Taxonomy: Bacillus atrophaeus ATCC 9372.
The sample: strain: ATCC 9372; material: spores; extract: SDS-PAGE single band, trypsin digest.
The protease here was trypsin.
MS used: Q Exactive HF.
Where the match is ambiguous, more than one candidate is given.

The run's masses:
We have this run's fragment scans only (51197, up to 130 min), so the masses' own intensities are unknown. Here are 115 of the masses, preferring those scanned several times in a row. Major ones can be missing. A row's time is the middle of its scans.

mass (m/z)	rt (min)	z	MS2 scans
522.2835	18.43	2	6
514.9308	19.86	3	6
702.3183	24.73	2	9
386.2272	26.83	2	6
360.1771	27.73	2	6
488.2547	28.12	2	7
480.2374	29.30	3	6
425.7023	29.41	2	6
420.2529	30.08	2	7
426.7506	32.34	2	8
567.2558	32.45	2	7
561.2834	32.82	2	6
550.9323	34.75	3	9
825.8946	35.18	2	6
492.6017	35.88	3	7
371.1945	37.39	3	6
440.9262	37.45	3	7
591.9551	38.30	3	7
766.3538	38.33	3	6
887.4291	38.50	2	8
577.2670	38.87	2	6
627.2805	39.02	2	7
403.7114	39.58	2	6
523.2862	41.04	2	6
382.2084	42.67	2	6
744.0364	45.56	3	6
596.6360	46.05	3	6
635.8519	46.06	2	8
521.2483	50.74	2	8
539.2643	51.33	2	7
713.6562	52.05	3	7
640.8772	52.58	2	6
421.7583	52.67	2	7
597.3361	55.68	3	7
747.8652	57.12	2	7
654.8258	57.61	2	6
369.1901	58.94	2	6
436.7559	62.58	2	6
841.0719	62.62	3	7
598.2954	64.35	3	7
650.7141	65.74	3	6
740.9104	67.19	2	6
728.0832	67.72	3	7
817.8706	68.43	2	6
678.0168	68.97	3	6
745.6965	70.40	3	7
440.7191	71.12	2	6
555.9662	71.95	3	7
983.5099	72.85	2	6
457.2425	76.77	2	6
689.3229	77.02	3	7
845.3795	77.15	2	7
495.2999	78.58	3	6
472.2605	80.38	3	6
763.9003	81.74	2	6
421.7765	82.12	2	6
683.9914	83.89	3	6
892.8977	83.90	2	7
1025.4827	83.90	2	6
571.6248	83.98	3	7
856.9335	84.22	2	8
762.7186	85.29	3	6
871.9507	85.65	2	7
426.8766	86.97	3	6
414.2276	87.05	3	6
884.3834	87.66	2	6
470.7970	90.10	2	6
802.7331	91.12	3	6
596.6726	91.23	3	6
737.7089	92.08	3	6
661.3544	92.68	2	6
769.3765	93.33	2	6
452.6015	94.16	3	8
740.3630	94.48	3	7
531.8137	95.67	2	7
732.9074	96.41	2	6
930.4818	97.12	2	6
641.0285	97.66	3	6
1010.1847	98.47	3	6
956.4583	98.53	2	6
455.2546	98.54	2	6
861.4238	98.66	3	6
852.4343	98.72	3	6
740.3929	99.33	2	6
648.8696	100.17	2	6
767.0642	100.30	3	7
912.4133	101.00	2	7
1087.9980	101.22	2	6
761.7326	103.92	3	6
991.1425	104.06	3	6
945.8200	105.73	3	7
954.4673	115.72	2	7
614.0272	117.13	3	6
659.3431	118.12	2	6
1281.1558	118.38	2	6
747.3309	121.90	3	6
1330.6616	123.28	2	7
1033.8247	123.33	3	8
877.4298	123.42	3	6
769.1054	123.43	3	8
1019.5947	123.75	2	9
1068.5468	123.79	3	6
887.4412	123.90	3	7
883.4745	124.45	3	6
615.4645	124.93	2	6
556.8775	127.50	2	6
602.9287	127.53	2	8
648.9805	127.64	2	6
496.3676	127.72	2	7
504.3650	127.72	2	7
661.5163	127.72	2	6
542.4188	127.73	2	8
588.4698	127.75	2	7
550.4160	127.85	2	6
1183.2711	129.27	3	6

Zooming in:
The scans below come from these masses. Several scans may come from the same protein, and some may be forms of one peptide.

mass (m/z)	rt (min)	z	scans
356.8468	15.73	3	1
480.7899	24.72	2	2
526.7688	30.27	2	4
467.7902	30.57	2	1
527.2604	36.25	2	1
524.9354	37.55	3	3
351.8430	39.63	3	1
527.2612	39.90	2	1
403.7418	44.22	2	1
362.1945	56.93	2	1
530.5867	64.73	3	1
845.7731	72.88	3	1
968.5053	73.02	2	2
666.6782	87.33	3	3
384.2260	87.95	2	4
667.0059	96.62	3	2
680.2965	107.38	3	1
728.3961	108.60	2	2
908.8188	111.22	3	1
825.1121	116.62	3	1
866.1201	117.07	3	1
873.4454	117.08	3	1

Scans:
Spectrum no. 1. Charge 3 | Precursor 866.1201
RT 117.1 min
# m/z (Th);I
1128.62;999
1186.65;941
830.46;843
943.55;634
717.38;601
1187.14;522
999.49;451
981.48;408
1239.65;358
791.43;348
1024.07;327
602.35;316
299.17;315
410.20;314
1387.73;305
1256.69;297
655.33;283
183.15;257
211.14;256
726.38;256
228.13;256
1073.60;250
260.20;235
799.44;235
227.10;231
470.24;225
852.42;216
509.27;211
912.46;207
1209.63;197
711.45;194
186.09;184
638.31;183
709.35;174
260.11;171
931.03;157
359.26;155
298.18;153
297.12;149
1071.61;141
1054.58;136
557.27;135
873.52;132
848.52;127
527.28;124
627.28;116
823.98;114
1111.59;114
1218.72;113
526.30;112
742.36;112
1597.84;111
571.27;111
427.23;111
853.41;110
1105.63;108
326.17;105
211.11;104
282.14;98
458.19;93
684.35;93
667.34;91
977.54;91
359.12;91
Assignment: QGIQVEAWSPLMQGQLLDNEVLK
Confidence: 99%
Source protein: Glyoxal/methylglyoxal reductase (BATR1942_14645, A0ABM5M157)
Peak labels:
ion	m/z
internal-PL-CO	183.15
b2	186.09
internal-PL	211.14
internal-QV	228.13
internal-MQ	260.11
y2	260.20
b3-NH3	282.14
internal-SPL	298.18
b3	299.17
internal-DNE	359.12
y3	359.26
b4-NH3	410.20
b4	427.23
internal-DNEV	458.19
internal-PLMQ	470.24
b5-NH3	509.27
b5	526.30
y5	602.35
b6-NH3	638.31
b7-NH3	709.35
y6	717.38
b7	726.38
y14 2+	799.44
y7	830.46
b8	912.46
y8	943.55
b9-H2O	981.48
b9	999.49
y9-NH3	1054.58
y9	1071.61
y10-NH3	1111.59
y10	1128.62
b11	1209.63
y11-NH3	1239.65
y11	1256.69
y12	1387.73

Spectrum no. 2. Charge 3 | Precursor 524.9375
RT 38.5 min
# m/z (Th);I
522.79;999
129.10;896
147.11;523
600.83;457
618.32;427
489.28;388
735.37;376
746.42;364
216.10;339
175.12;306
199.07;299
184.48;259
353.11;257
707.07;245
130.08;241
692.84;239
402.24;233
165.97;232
Assignment: NEEGVGAGIKESGVAR
Confidence: 90%
Source protein: Glyoxal/methylglyoxal reductase (BATR1942_14645, A0ABM5M157)
Peak labels:
ion	m/z
y1	175.12
a2	216.10
y4	402.24
y5	489.28
y11 2+	522.79
y13 2+	600.83
y6	618.32
y7	746.42

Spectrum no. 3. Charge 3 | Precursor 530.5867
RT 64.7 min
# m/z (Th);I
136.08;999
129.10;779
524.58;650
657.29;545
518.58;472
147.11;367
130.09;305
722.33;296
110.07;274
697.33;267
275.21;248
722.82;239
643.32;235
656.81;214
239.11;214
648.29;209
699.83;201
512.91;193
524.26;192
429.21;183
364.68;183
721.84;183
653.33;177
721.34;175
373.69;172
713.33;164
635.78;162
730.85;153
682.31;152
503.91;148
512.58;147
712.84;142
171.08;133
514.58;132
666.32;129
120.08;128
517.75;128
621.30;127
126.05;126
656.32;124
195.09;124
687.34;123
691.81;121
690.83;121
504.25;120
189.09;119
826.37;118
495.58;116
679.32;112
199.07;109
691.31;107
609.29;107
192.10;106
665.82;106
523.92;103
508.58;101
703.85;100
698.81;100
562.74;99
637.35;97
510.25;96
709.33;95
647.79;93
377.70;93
Assignment: ESGVARDELFITSK with a calcium ion in place of two protons (+37.947 Da) (unlocalised)
Confidence: 40%
Close rivals: other [60%]
Source protein: Glyoxal/methylglyoxal reductase (BATR1942_14645, A0ABM5M157), if the peptide is right
Peak labels:
ion	m/z
imm(F)	120.08
y1-H2O	129.10
y1-NH3	130.09
y1	147.11
a2	189.09
b2-H2O	199.07
y7-H2O 2+	429.21
prec-H2O 3+	524.58
b10-H2O 2+	562.74
y10 2+	609.29
y12 2+	687.34
b7-H2O	697.33
b13-H2O 2+	713.33
y13-H2O 2+	721.84
b13 2+	722.33
y13 2+	730.85

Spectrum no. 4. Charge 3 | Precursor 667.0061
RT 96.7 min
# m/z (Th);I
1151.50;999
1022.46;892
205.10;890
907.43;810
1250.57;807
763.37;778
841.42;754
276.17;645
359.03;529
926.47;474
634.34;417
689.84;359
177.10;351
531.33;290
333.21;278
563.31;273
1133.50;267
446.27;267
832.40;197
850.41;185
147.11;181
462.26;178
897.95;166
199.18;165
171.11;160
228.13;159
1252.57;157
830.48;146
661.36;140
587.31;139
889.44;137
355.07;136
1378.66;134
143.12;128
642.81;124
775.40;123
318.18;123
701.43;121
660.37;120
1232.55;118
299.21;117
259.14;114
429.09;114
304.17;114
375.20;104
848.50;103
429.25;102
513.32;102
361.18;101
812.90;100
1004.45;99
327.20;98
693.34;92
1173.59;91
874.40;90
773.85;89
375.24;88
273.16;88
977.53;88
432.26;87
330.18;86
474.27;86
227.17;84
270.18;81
Assignment: FGLGVFKVEN[Deamidated]GSEATESVK
Confidence: 99%
Source protein: Glyoxal/methylglyoxal reductase (BATR1942_14645, A0ABM5M157)
Peak labels:
ion	m/z
internal-GL-CO	143.12
y1	147.11
internal-GL	171.11
a2	177.10
b2	205.10
internal-GLG	228.13
internal-LGV	270.18
internal-FK	276.17
internal-GVF	304.17
b3	318.18
internal-GLGV	327.20
y3	333.21
b4	375.20
internal-GVFK	432.26
a5	446.27
y4	462.26
b5	474.27
y5	563.31
y6	634.34
y13 2+	689.84
y7	763.37
y15 2+	812.90
b8-H2O	830.48
y8-H2O	832.40
y16 2+	841.42
b8	848.50
y8	850.41
y9-H2O	889.44
y17 2+	897.95
y9	907.43
y18 2+	926.47
b9	977.53
y10-H2O	1004.45
y10	1022.46
y11-H2O	1133.50
y11	1151.50
y12-H2O	1232.55
y12	1250.57
y13	1378.66

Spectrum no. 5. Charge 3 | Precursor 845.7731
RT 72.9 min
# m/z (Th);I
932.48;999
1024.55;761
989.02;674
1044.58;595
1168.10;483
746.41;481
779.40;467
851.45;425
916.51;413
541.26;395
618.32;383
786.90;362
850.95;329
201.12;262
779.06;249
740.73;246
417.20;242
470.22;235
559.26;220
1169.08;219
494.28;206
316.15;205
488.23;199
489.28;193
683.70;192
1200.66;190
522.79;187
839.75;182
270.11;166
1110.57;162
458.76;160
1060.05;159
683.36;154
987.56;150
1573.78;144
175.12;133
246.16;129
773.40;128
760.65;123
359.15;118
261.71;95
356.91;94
Against scan 2, this peptide measures about 962.51 Da heavier. Recurring here: that scan's y1, y5, y6, y7 and y11 2+.
Assignment: SIDTAAIYKNEEGVGAGIKESGVAR
Confidence: 99%
Source protein: Glyoxal/methylglyoxal reductase (BATR1942_14645, A0ABM5M157)
Peak labels:
ion	m/z
y1	175.12
b2	201.12
y2	246.16
b3	316.15
b4	417.20
y9 2+	458.76
b5-H2O	470.22
b5	488.23
y5	489.28
y10 2+	494.28
y11 2+	522.79
b6-H2O	541.26
b6	559.26
y6	618.32
y22 3+	740.73
y7	746.41
y16 2+	786.90
prec-H2O 3+	839.75
y17 2+	850.95
y17 2+ iso1	851.45
y9	916.51
y18 2+	932.48
y10	987.56
y19 2+	989.02
y20 2+	1024.55
y11	1044.58
y21 2+	1060.05
y22 2+	1110.57
y23 2+	1168.10
y13	1200.66

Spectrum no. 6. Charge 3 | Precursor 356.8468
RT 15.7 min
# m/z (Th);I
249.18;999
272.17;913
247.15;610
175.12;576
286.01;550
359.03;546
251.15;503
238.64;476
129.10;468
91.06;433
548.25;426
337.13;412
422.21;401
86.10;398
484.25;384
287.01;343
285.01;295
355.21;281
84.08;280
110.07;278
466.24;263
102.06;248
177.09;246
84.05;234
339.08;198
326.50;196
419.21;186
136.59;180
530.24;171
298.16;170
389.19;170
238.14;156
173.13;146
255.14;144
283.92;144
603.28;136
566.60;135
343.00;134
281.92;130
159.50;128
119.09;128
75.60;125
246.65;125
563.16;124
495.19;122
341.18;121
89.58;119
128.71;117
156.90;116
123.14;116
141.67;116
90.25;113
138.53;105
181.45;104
Assignment: LHNGVEM[Oxidation]PR
Confidence: 99%
Source protein: Glyoxal/methylglyoxal reductase (BATR1942_14645, A0ABM5M157)
Peak labels:
ion	m/z
imm(E-H2O)	84.05
imm(L/I)	86.10
imm(E)	102.06
imm(H)	110.07
y2 2+	136.59
y1	175.12
b2	251.15
y2-NH3	255.14
y2	272.17
y3-CH4SO	355.21
y3	419.21
b4	422.21
y4-CH4SO	484.25
y4-H2O	530.24
y4	548.25

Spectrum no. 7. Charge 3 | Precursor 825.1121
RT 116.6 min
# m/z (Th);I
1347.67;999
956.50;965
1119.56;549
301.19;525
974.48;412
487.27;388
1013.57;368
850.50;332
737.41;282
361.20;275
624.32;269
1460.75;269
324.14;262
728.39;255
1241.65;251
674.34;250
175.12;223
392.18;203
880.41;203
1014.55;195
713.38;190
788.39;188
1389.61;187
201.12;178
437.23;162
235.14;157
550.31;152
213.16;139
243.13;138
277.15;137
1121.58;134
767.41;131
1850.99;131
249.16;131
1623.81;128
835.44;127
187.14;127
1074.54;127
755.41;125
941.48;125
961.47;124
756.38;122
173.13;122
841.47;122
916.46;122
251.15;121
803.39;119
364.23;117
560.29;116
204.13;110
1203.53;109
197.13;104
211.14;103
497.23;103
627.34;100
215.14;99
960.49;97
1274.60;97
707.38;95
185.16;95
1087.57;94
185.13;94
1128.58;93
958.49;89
Assignment: SLERLELDYLDLYLIHWPGK
Confidence: 99%
Source protein: Glyoxal/methylglyoxal reductase (BATR1942_14645, A0ABM5M157)
Peak labels:
ion	m/z
a2	173.13
b2	201.12
y2	204.13
internal-LE-CO	215.14
internal-LE	243.13
internal-YL-CO	249.16
internal-IH	251.15
internal-YL	277.15
y3	301.19
internal-HW	324.14
internal-LIH	364.23
internal-LDY	392.18
internal-IHW	437.23
y4	487.27
internal-LIHW	550.31
b9 2+	560.29
y5	624.32
b11 2+	674.34
b6	728.39
y6	737.41
b7	841.47
y7	850.50
b8	956.50
y8	1013.57
b9	1119.56
y18-NH3 2+	1128.58
y10	1241.65
b11	1347.67
b12	1460.75
b13	1623.81

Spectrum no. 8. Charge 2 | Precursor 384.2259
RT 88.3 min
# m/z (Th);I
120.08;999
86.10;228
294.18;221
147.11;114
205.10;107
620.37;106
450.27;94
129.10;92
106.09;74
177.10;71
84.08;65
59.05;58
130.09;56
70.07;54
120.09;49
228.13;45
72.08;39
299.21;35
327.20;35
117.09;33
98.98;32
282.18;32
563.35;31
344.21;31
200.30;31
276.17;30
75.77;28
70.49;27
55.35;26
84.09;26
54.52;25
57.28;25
Assignment: FGLGVFK
Confidence: 50%
Close rivals: FGIGVFK [50%]
The sequence fits with Ile and with Leu.
Source protein: Glyoxal/methylglyoxal reductase (BATR1942_14645, A0ABM5M157)
Peak labels (top candidate):
ion	m/z
imm(V)	72.08
imm(K-NH3)	84.08
imm(L/I)	86.10
imm(F)	120.08
y1-H2O	129.10
y1-NH3	130.09
y1	147.11
a2	177.10
b2	205.10
internal-GLG	228.13
y2-H2O	276.17
y5 2+	282.18
y2	294.18
internal-GLGV	327.20
y4	450.27
y5	563.35
y6	620.37

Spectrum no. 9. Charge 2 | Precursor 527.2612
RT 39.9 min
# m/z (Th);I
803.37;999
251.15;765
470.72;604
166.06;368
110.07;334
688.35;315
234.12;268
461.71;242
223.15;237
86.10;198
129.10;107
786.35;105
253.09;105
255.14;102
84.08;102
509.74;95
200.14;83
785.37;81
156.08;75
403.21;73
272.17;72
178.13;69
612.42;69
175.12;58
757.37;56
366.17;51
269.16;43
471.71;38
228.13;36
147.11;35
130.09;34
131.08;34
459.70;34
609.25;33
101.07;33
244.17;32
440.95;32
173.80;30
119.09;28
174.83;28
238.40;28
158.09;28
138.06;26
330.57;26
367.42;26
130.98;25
Compared with scan 6, this peptide measures about 15.01 Da lighter. The peaks in common include scan 6's b2, y1 and y2.
Assignment: LHN[Deamidated]GVEMPR
Confidence: 99%
Source protein: Glyoxal/methylglyoxal reductase (BATR1942_14645, A0ABM5M157)
Peak labels:
ion	m/z
imm(L/I)	86.10
imm(H)	110.07
y1-NH3	158.09
y1	175.12
a2	223.15
b2	251.15
internal-HN[Deamidated]	253.09
y2-NH3	255.14
y2	272.17
b3	366.17
y3	403.21
y8-H2O 2+	461.71
y8 2+	470.72
y6	688.35
y7-NH3	786.35
y7	803.37

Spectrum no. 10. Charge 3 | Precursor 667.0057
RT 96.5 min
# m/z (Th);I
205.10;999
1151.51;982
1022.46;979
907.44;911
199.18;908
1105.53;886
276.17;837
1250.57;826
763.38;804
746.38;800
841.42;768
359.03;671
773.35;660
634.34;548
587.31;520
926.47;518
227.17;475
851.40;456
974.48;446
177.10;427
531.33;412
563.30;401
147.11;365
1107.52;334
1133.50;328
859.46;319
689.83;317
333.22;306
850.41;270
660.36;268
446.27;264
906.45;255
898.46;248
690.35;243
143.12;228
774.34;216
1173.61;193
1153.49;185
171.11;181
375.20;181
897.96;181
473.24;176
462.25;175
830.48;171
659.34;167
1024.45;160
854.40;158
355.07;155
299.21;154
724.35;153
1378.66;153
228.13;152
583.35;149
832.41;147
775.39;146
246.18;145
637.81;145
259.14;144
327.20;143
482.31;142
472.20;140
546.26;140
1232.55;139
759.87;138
The same precursor as scan 4 and at about the same time. Recurring here: that scan's y10, y11, y12, y13, y13 2+, y16 2+, y17 2+ and y18 2+.
Assignment: FGLGVFKVEN[Deamidated]GSEATESVK
Confidence: 99%
Source protein: Glyoxal/methylglyoxal reductase (BATR1942_14645, A0ABM5M157)
Peak labels:
ion	m/z
internal-GL-CO	143.12
y1	147.11
internal-GL	171.11
a2	177.10
b2	205.10
internal-GLG	228.13
y2	246.18
internal-FK	276.17
internal-GLGV	327.20
y3	333.22
b4	375.20
y4	462.25
y5	563.30
y6	634.34
y13 2+	689.83
y7	763.38
y8-H2O	832.41
y16 2+	841.42
y8	850.41
y17 2+	897.96
y17 2+ iso1	898.46
y9	907.44
y18 2+	926.47
y10	1022.46
y11-H2O	1133.50
y11	1151.51
y12-H2O	1232.55
y12	1250.57
y13	1378.66

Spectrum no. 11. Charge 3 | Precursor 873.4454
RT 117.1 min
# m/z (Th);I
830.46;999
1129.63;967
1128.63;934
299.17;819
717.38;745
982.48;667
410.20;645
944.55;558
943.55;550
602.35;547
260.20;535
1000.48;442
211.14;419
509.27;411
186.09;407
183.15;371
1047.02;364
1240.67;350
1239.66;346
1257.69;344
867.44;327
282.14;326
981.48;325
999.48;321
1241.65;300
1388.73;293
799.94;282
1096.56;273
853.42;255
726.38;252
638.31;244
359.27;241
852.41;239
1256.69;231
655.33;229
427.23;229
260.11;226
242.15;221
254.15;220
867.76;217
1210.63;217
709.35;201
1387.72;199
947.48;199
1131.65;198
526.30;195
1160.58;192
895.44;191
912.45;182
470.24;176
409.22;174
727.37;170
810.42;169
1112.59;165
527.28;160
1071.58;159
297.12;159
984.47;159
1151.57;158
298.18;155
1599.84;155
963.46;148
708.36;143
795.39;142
Assignment: unassigned

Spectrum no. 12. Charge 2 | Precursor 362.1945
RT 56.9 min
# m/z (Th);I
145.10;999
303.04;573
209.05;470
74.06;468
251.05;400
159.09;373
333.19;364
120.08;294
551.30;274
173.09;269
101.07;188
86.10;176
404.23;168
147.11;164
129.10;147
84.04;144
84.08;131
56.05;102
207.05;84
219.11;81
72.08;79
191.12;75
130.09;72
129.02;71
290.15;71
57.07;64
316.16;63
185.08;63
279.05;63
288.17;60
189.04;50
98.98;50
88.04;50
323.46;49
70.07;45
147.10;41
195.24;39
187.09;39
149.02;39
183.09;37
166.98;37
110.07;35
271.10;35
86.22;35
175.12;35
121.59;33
Assignment: none found

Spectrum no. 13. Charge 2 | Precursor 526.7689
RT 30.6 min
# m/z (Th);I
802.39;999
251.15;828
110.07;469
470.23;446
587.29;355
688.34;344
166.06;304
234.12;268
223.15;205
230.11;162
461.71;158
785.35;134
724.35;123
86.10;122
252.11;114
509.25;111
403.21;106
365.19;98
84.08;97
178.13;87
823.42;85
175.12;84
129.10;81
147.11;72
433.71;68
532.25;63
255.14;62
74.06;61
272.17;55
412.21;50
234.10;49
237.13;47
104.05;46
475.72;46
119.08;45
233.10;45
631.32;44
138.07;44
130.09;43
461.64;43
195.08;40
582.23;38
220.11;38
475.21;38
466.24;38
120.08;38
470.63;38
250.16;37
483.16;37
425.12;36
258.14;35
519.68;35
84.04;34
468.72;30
Compared with scan 9, this peptide measures about 0.98 Da lighter. Shared peaks include scan 9's b2, y1, y2, y3 and y6. Shifted by that mass, divided by the ion's charge: scan 9's b3 to 365.19, y7 to 802.39, y8 2+ to 470.23.
Assignment: LHNGVEMPR
Confidence: 99%
Source protein: Glyoxal/methylglyoxal reductase (BATR1942_14645, A0ABM5M157)
Peak labels:
ion	m/z
imm(E-H2O)	84.04
imm(L/I)	86.10
imm(M)	104.05
imm(H)	110.07
y1	175.12
a2	223.15
b2	251.15
internal-HN	252.11
y2-NH3	255.14
y2	272.17
b3	365.19
y3	403.21
y8-NH3 2+	461.71
y8 2+	470.23
y4	532.25
y5	631.32
y6	688.34
y7-NH3	785.35
y7	802.39

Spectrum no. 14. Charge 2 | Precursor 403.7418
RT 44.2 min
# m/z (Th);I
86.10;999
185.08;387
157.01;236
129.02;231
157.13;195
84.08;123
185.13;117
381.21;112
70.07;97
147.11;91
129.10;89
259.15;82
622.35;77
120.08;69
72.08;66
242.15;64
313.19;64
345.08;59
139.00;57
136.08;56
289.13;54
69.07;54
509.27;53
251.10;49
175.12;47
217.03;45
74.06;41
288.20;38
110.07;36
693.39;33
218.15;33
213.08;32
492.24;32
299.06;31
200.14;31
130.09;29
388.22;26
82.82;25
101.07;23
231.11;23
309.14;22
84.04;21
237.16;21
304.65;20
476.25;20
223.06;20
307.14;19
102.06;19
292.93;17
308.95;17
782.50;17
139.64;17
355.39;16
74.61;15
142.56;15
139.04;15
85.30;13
Assignment: IAIQYAK
Confidence: 99%
Source protein: Protein translocase subunit SecY (secY, A0ABM5M3P1)
Peak labels:
ion	m/z
imm(Q-NH3)	84.04
imm(K-NH3)	84.08
imm(L/I)	86.10
imm(Q)	101.07
y1-H2O	129.10
y1-NH3	130.09
imm(Y)	136.08
y1	147.11
a2	157.13
b2	185.13
y2-H2O	200.14
y2	218.15
internal-IQ	242.15
internal-AIQ	313.19
y3	381.21
internal-AIQY	476.25
y4-NH3	492.24
y4	509.27
y5	622.35
y6	693.39

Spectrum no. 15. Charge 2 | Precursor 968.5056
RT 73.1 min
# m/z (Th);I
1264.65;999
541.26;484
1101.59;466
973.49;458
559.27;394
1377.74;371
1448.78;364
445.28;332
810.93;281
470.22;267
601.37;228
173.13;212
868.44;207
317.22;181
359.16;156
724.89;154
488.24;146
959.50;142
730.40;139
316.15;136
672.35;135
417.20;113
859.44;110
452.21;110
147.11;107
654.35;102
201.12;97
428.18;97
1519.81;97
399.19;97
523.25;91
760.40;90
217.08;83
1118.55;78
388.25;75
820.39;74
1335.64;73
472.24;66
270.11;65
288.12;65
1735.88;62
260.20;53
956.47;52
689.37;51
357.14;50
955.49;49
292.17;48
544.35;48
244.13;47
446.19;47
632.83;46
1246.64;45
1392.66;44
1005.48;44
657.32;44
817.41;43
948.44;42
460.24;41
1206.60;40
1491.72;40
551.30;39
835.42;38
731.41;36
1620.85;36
Compared with scan 5, this peptide measures about 599.30 Da lighter. Shared peaks include scan 5's b2, b3, b4, b5 and b6. Moved by the same mass: that scan's y7 to 147.11 (y1 here), y9 to 317.22 (y3 here), y10 to 388.25 (y4 here), y11 to 445.28 (y5 here), y13 to 601.37 (y7 here).
Assignment: SIDTAAIYKNEEGVGAGIK
Confidence: 99%
Source protein: Glyoxal/methylglyoxal reductase (BATR1942_14645, A0ABM5M157)
Peak labels:
ion	m/z
y1	147.11
a2	173.13
b2	201.12
internal-DT	217.08
internal-TAA	244.13
y2	260.20
internal-DTA-H2O	270.11
internal-DTA	288.12
internal-YK	292.17
b3	316.15
y3	317.22
internal-DTAA	359.16
y4	388.25
b4-H2O	399.19
b4	417.20
y5	445.28
a5	460.24
b5-H2O	470.22
b5	488.24
b6-H2O	541.26
y6	544.35
y11 2+	551.30
b6	559.27
y7	601.37
y12 2+	632.83
b7-H2O	654.35
b7	672.35
y13 2+	689.37
y14 2+	724.89
y8	730.40
y15 2+	760.40
y16 2+	810.93
b8-H2O	817.41
b8	835.42
y9	859.44
y17 2+	868.44
y10-H2O	955.49
y10-NH3	956.47
prec-H2O 2+	959.50
y10	973.49
y11	1101.59
b11	1206.60
y12-H2O	1246.64
y12	1264.65
b12	1335.64
y13	1377.74
b13	1392.66
y14	1448.78
b14	1491.72
y15	1519.81
y16	1620.85
y17	1735.88

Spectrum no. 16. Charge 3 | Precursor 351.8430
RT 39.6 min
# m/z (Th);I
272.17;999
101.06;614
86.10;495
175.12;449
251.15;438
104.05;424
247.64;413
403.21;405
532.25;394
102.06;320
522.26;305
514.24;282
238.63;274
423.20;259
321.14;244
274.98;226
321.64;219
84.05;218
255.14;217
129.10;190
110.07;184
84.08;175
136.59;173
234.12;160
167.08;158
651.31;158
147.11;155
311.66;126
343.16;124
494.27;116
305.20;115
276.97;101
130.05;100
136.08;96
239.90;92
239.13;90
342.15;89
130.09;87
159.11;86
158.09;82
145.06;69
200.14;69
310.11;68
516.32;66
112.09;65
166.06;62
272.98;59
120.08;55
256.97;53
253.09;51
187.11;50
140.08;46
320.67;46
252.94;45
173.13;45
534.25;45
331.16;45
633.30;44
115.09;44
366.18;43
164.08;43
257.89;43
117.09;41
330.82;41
The same neutral mass as scan 9, in a different charge state and at about the same time. Recurring here: scan 9's b2, b3, y1, y2 and y3.
Assignment: LHN[Deamidated]GVEMPR
Confidence: 99%
Source protein: Glyoxal/methylglyoxal reductase (BATR1942_14645, A0ABM5M157)
Peak labels:
ion	m/z
imm(E-H2O)	84.05
imm(L/I)	86.10
imm(E)	102.06
imm(M)	104.05
imm(H)	110.07
imm(R-NH3)	112.09
y2 2+	136.59
y1-NH3	158.09
y1	175.12
b2	251.15
internal-HN[Deamidated]	253.09
y2-NH3	255.14
y2	272.17
internal-HN[Deamidated]G	310.11
b3	366.18
y3	403.21
b4	423.20
a5	494.27
y4-H2O	514.24
b5	522.26
y4	532.25
b6-H2O	633.30
b6	651.31

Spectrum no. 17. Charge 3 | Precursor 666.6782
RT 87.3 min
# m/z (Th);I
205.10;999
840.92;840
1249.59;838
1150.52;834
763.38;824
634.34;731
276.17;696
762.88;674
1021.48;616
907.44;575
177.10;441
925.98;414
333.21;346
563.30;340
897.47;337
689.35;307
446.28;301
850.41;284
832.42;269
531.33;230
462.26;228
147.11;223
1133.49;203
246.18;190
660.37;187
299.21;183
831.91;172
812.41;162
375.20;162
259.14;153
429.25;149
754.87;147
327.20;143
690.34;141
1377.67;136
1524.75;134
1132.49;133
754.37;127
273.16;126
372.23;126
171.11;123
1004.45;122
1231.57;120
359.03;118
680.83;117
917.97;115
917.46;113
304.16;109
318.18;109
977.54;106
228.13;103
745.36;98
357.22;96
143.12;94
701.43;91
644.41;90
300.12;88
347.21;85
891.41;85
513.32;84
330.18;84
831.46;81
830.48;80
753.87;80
Compared with scan 10, this peptide measures about 0.98 Da lighter. The peaks in common include scan 10's y1, y2, y3, y4, y5, y6, y7 and y9. Moved by the same mass, divided by the ion's charge: scan 10's y10 to 1021.48, y11 to 1150.52, y12 to 1249.59, y13 to 1377.67, y16 2+ to 840.92.
Assignment: FGLGVFKVENGSEATESVK
Confidence: 99%
Source protein: Glyoxal/methylglyoxal reductase (BATR1942_14645, A0ABM5M157)
Peak labels:
ion	m/z
internal-GL-CO	143.12
y1	147.11
internal-GL	171.11
a2	177.10
b2	205.10
internal-GLG	228.13
y2	246.18
internal-FK	276.17
internal-GVF	304.16
b3	318.18
internal-GLGV	327.20
y3	333.21
a4	347.21
b4	375.20
y4	462.26
y5	563.30
y6	634.34
y13-NH3 2+	680.83
y14-H2O 2+	753.87
y14-NH3 2+	754.37
y14-NH3 2+ iso1	754.87
y14 2+	762.88
y7	763.38
y15 2+	812.41
y16-H2O 2+	831.91
y16-H2O 2+ iso1	832.42
y16 2+	840.92
y17 2+	897.47
y9	907.44
b18-H2O 2+	917.46
y18 2+	925.98
b9	977.54
y10-NH3	1004.45
y10	1021.48
y11-NH3	1133.49
y11	1150.52
y12-H2O	1231.57
y12	1249.59
y13	1377.67
y14	1524.75

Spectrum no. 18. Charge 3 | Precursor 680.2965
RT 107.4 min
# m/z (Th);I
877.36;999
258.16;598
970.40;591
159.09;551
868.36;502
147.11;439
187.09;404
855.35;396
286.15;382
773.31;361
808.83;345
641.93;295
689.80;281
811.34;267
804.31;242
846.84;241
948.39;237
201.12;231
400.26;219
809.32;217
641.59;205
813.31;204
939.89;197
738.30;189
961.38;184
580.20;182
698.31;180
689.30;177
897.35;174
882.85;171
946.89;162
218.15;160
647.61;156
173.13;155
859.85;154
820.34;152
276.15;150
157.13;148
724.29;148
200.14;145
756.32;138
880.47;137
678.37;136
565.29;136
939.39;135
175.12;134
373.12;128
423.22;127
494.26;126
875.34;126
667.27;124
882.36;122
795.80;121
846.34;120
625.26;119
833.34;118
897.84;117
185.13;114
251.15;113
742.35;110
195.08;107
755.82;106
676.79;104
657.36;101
Assignment: VWNEDQGYETTLAAFEK + a calcium ion in place of two protons (+37.947 Da) (site open)
Confidence: 90%
Source protein: Glyoxal/methylglyoxal reductase (BATR1942_14645, A0ABM5M157)
Peak labels:
ion	m/z
y1	147.11
internal-LA-CO	157.13
imm(W)	159.09
internal-LA	185.13
a2	258.16
y2	276.15
b2	286.15
y3	423.22
y4	494.26
y5	565.29
y6	678.37
y12-H2O 2+	689.30
y12-NH3 2+	689.80
y12 2+	698.31
y13 2+	755.82
y13 2+ iso1	756.32
b7-H2O	811.34
y14 2+	820.34
y15-H2O 2+	868.36
y15 2+	877.36
y8	880.47
y16 2+	970.40

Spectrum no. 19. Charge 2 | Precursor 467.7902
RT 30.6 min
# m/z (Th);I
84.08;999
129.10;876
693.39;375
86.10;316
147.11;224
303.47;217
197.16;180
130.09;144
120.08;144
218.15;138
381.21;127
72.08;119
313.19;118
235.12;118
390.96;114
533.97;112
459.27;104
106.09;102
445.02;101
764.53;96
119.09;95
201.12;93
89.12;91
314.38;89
Relative to scan 14, this peptide measures about 128.10 Da heavier. Shared peaks include scan 14's y1, y2, y3 and y6.
Assignment: KIAIQYAK
Confidence: 99%
Source protein: Protein translocase subunit SecY (secY, A0ABM5M3P1)
Peak labels:
ion	m/z
imm(K-NH3)	84.08
imm(L/I)	86.10
y1-H2O	129.10
y1-NH3	130.09
y1	147.11
y2-NH3	201.12
y2	218.15
internal-AIQ	313.19
y3	381.21
prec-NH3 2+	459.27
y6	693.39

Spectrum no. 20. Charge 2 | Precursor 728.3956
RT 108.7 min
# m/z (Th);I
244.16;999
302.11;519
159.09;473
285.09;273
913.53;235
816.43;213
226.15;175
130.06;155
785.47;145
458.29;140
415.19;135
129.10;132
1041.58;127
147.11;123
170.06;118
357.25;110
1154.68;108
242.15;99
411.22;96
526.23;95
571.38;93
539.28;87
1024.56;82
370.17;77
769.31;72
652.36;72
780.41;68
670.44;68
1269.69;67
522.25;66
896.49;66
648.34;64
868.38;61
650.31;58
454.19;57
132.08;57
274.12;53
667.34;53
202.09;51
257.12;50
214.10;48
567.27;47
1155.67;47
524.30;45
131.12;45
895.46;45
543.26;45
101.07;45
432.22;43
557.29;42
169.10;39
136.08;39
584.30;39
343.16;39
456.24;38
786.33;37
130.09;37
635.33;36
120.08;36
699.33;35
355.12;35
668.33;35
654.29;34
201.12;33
Assignment: WDLQQDVITIPK
Confidence: 99%
Source protein: Glyoxal/methylglyoxal reductase (BATR1942_14645, A0ABM5M157)
Peak labels:
ion	m/z
imm(Q)	101.07
y1-H2O	129.10
y1-NH3	130.09
y1	147.11
imm(W)	159.09
y2-H2O	226.15
internal-LQ	242.15
y2	244.16
internal-QQ	257.12
a2	274.12
b2	302.11
internal-QDV	343.16
y3	357.25
b3	415.19
internal-QDVI	456.24
y4	458.29
b4-NH3	526.23
b4	543.26
y5	571.38
b5-NH3	654.29
y6	670.44
b6-NH3	769.31
y7	785.47
b6	786.33
b7-NH3	868.38
y8-NH3	896.49
y8	913.53
y9-NH3	1024.56
y9	1041.58
y10	1154.68
y11	1269.69

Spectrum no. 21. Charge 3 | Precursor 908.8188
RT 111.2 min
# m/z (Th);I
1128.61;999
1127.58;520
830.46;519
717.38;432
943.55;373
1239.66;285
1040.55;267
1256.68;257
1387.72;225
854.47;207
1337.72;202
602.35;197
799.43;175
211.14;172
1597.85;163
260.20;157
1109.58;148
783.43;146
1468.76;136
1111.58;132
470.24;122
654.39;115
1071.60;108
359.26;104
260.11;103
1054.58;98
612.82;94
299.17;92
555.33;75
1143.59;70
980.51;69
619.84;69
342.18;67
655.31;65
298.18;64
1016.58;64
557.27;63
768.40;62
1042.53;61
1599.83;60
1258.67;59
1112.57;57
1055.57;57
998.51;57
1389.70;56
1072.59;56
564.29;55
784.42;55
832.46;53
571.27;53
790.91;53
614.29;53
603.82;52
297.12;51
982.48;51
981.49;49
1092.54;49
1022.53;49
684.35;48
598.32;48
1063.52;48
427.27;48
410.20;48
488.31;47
Compared with scan 1, the neutral mass is about 128.10 Da heavier. Shared peaks include scan 1's y6, y7, y8, y9, y10, y11, y12 and y14 2+. Moved by the same mass: that scan's b3 to 427.27 (b4 here), b4 to 555.33 (b5 here), b5 to 654.39 (b6 here), b7 to 854.47 (b8 here), b8 to 1040.55 (b9 here).
Assignment: KQGIQVEAWSPLMQGQLLDNEVLK
Confidence: 99%
Source protein: Glyoxal/methylglyoxal reductase (BATR1942_14645, A0ABM5M157)
Peak labels:
ion	m/z
internal-PL	211.14
internal-MQ	260.11
y2	260.20
internal-SPL	298.18
internal-QGI	299.17
internal-PLM	342.18
y3	359.26
b4	427.27
internal-PLMQ	470.24
y4	488.31
b5	555.33
b10 2+	564.29
y5	602.35
b11-H2O 2+	603.82
b11 2+	612.82
y11-H2O 2+	619.84
b6	654.39
y6	717.38
b7	783.43
y14 2+	799.43
y7	830.46
b8	854.47
y8	943.55
b9-H2O	1022.53
b9	1040.55
y9-NH3	1054.58
y9	1071.60
b10-H2O	1109.58
b10	1127.58
y10	1128.61
y11-NH3	1239.66
y11	1256.68
b12	1337.72
y12	1387.72
b13	1468.76
y14	1597.85

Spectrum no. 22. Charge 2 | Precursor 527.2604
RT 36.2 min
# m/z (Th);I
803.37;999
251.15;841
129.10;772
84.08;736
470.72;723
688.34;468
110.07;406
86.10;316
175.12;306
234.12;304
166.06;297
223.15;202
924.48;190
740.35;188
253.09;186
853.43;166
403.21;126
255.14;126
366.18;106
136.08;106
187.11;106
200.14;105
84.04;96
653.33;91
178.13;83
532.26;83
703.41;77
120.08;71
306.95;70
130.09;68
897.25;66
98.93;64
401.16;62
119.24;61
Same neutral mass as scan 16, in a different charge state, but 3 min earlier. The peaks in common include scan 16's b2, b3, y1, y3 and y4.
Assignment: LHN[Deamidated]GVEMPR
Confidence: 99%
Source protein: Glyoxal/methylglyoxal reductase (BATR1942_14645, A0ABM5M157)
Peak labels:
ion	m/z
imm(E-H2O)	84.04
imm(L/I)	86.10
imm(H)	110.07
y1	175.12
a2	223.15
b2	251.15
internal-HN[Deamidated]	253.09
y2-NH3	255.14
b3	366.18
y3	403.21
y8 2+	470.72
y4	532.26
y6	688.34
y7	803.37

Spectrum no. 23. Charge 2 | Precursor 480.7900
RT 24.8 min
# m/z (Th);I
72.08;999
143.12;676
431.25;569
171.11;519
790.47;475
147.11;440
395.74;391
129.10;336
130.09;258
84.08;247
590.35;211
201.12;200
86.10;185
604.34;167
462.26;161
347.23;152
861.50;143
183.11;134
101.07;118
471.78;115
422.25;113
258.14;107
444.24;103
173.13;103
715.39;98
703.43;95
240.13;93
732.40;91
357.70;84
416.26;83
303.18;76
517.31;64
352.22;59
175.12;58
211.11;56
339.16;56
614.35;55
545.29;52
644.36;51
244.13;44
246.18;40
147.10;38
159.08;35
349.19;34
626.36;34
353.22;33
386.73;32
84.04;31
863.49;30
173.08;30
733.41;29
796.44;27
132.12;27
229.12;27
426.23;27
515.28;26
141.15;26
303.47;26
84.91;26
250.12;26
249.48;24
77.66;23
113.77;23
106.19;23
Assignment: VASLKDTVK
Confidence: 99%
Source protein: Glyoxal/methylglyoxal reductase (BATR1942_14645, A0ABM5M157)
Peak labels:
ion	m/z
imm(V)	72.08
imm(K-NH3)	84.08
imm(L/I)	86.10
y1-H2O	129.10
y1-NH3	130.09
a2	143.12
y1	147.11
internal-AS	159.08
b2	171.11
internal-SL-CO	173.13
internal-SL-H2O	183.11
internal-SL	201.12
b3-H2O	240.13
internal-KD	244.13
y2	246.18
b3	258.14
y3	347.23
y6 2+	352.22
b4-H2O	353.22
y7-H2O 2+	386.73
y7 2+	395.74
y8-H2O 2+	422.25
y8 2+	431.25
y4-H2O	444.24
y4	462.26
prec-H2O 2+	471.78
y5	590.35
b6	614.35
y6	703.43
y7	790.47
y8	861.50
Probably co-isolated: EVQSTLQR (2+, m/z 480.76): y1 175.12, b2 229.12, y2 303.18, y3 416.26, y4 517.31, y5 604.34, y6 732.40

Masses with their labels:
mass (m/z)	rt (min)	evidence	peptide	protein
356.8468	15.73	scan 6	LHNGVEM[Oxidation]PR	Glyoxal/methylglyoxal reductase (A0ABM5M157)
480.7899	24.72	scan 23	VASLKDTVK	Glyoxal/methylglyoxal reductase (A0ABM5M157)
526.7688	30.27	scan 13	LHNGVEMPR	Glyoxal/methylglyoxal reductase (A0ABM5M157)
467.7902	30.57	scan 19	KIAIQYAK	secY
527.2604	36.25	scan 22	LHN[Deamidated]GVEMPR	Glyoxal/methylglyoxal reductase (A0ABM5M157)
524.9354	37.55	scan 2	NEEGVGAGIKESGVAR	Glyoxal/methylglyoxal reductase (A0ABM5M157)
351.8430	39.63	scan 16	LHN[Deamidated]GVEMPR	Glyoxal/methylglyoxal reductase (A0ABM5M157)
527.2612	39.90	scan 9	LHN[Deamidated]GVEMPR	Glyoxal/methylglyoxal reductase (A0ABM5M157)
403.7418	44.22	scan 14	IAIQYAK	secY
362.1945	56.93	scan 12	unlabelled	-
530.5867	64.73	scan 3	ESGVARDELFITSK and a calcium ion in place of two protons (+37.947 Da), position not fixed by the fragments (only a guess)	Glyoxal/methylglyoxal reductase (A0ABM5M157), if the peptide is right
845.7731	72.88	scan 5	SIDTAAIYKNEEGVGAGIKESGVAR	Glyoxal/methylglyoxal reductase (A0ABM5M157)
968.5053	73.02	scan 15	SIDTAAIYKNEEGVGAGIK	Glyoxal/methylglyoxal reductase (A0ABM5M157)
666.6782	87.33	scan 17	FGLGVFKVENGSEATESVK	Glyoxal/methylglyoxal reductase (A0ABM5M157)
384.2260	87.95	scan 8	FGLGVFK (I or L uncertain)	Glyoxal/methylglyoxal reductase (A0ABM5M157)
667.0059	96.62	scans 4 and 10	FGLGVFKVEN[Deamidated]GSEATESVK	Glyoxal/methylglyoxal reductase (A0ABM5M157)
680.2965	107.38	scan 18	VWNEDQGYETTLAAFEK and a calcium ion in place of two protons (+37.947 Da), position not fixed by the fragments	Glyoxal/methylglyoxal reductase (A0ABM5M157)
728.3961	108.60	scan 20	WDLQQDVITIPK	Glyoxal/methylglyoxal reductase (A0ABM5M157)
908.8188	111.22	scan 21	KQGIQVEAWSPLMQGQLLDNEVLK	Glyoxal/methylglyoxal reductase (A0ABM5M157)
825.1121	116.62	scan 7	SLERLELDYLDLYLIHWPGK	Glyoxal/methylglyoxal reductase (A0ABM5M157)
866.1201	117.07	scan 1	QGIQVEAWSPLMQGQLLDNEVLK	Glyoxal/methylglyoxal reductase (A0ABM5M157)
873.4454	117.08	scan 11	unlabelled	-

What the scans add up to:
- Scans 1, 2, 4, 5, 6, 7, 8, 9, 10, 13, 15, 16, 17, 18, 20, 21, 22 and 23: 12 peptides of Glyoxal/methylglyoxal reductase (BATR1942_14645, A0ABM5M157). These scans cover residues 2-38, 47-71, 80-116, 181-204 and 221-232 of its 276 residues. Scan 3 may belong here too.
- Scans 14 and 19: 2 peptides of Protein translocase subunit SecY (secY, A0ABM5M3P1). These scans cover residues 240-247 of its 431 residues.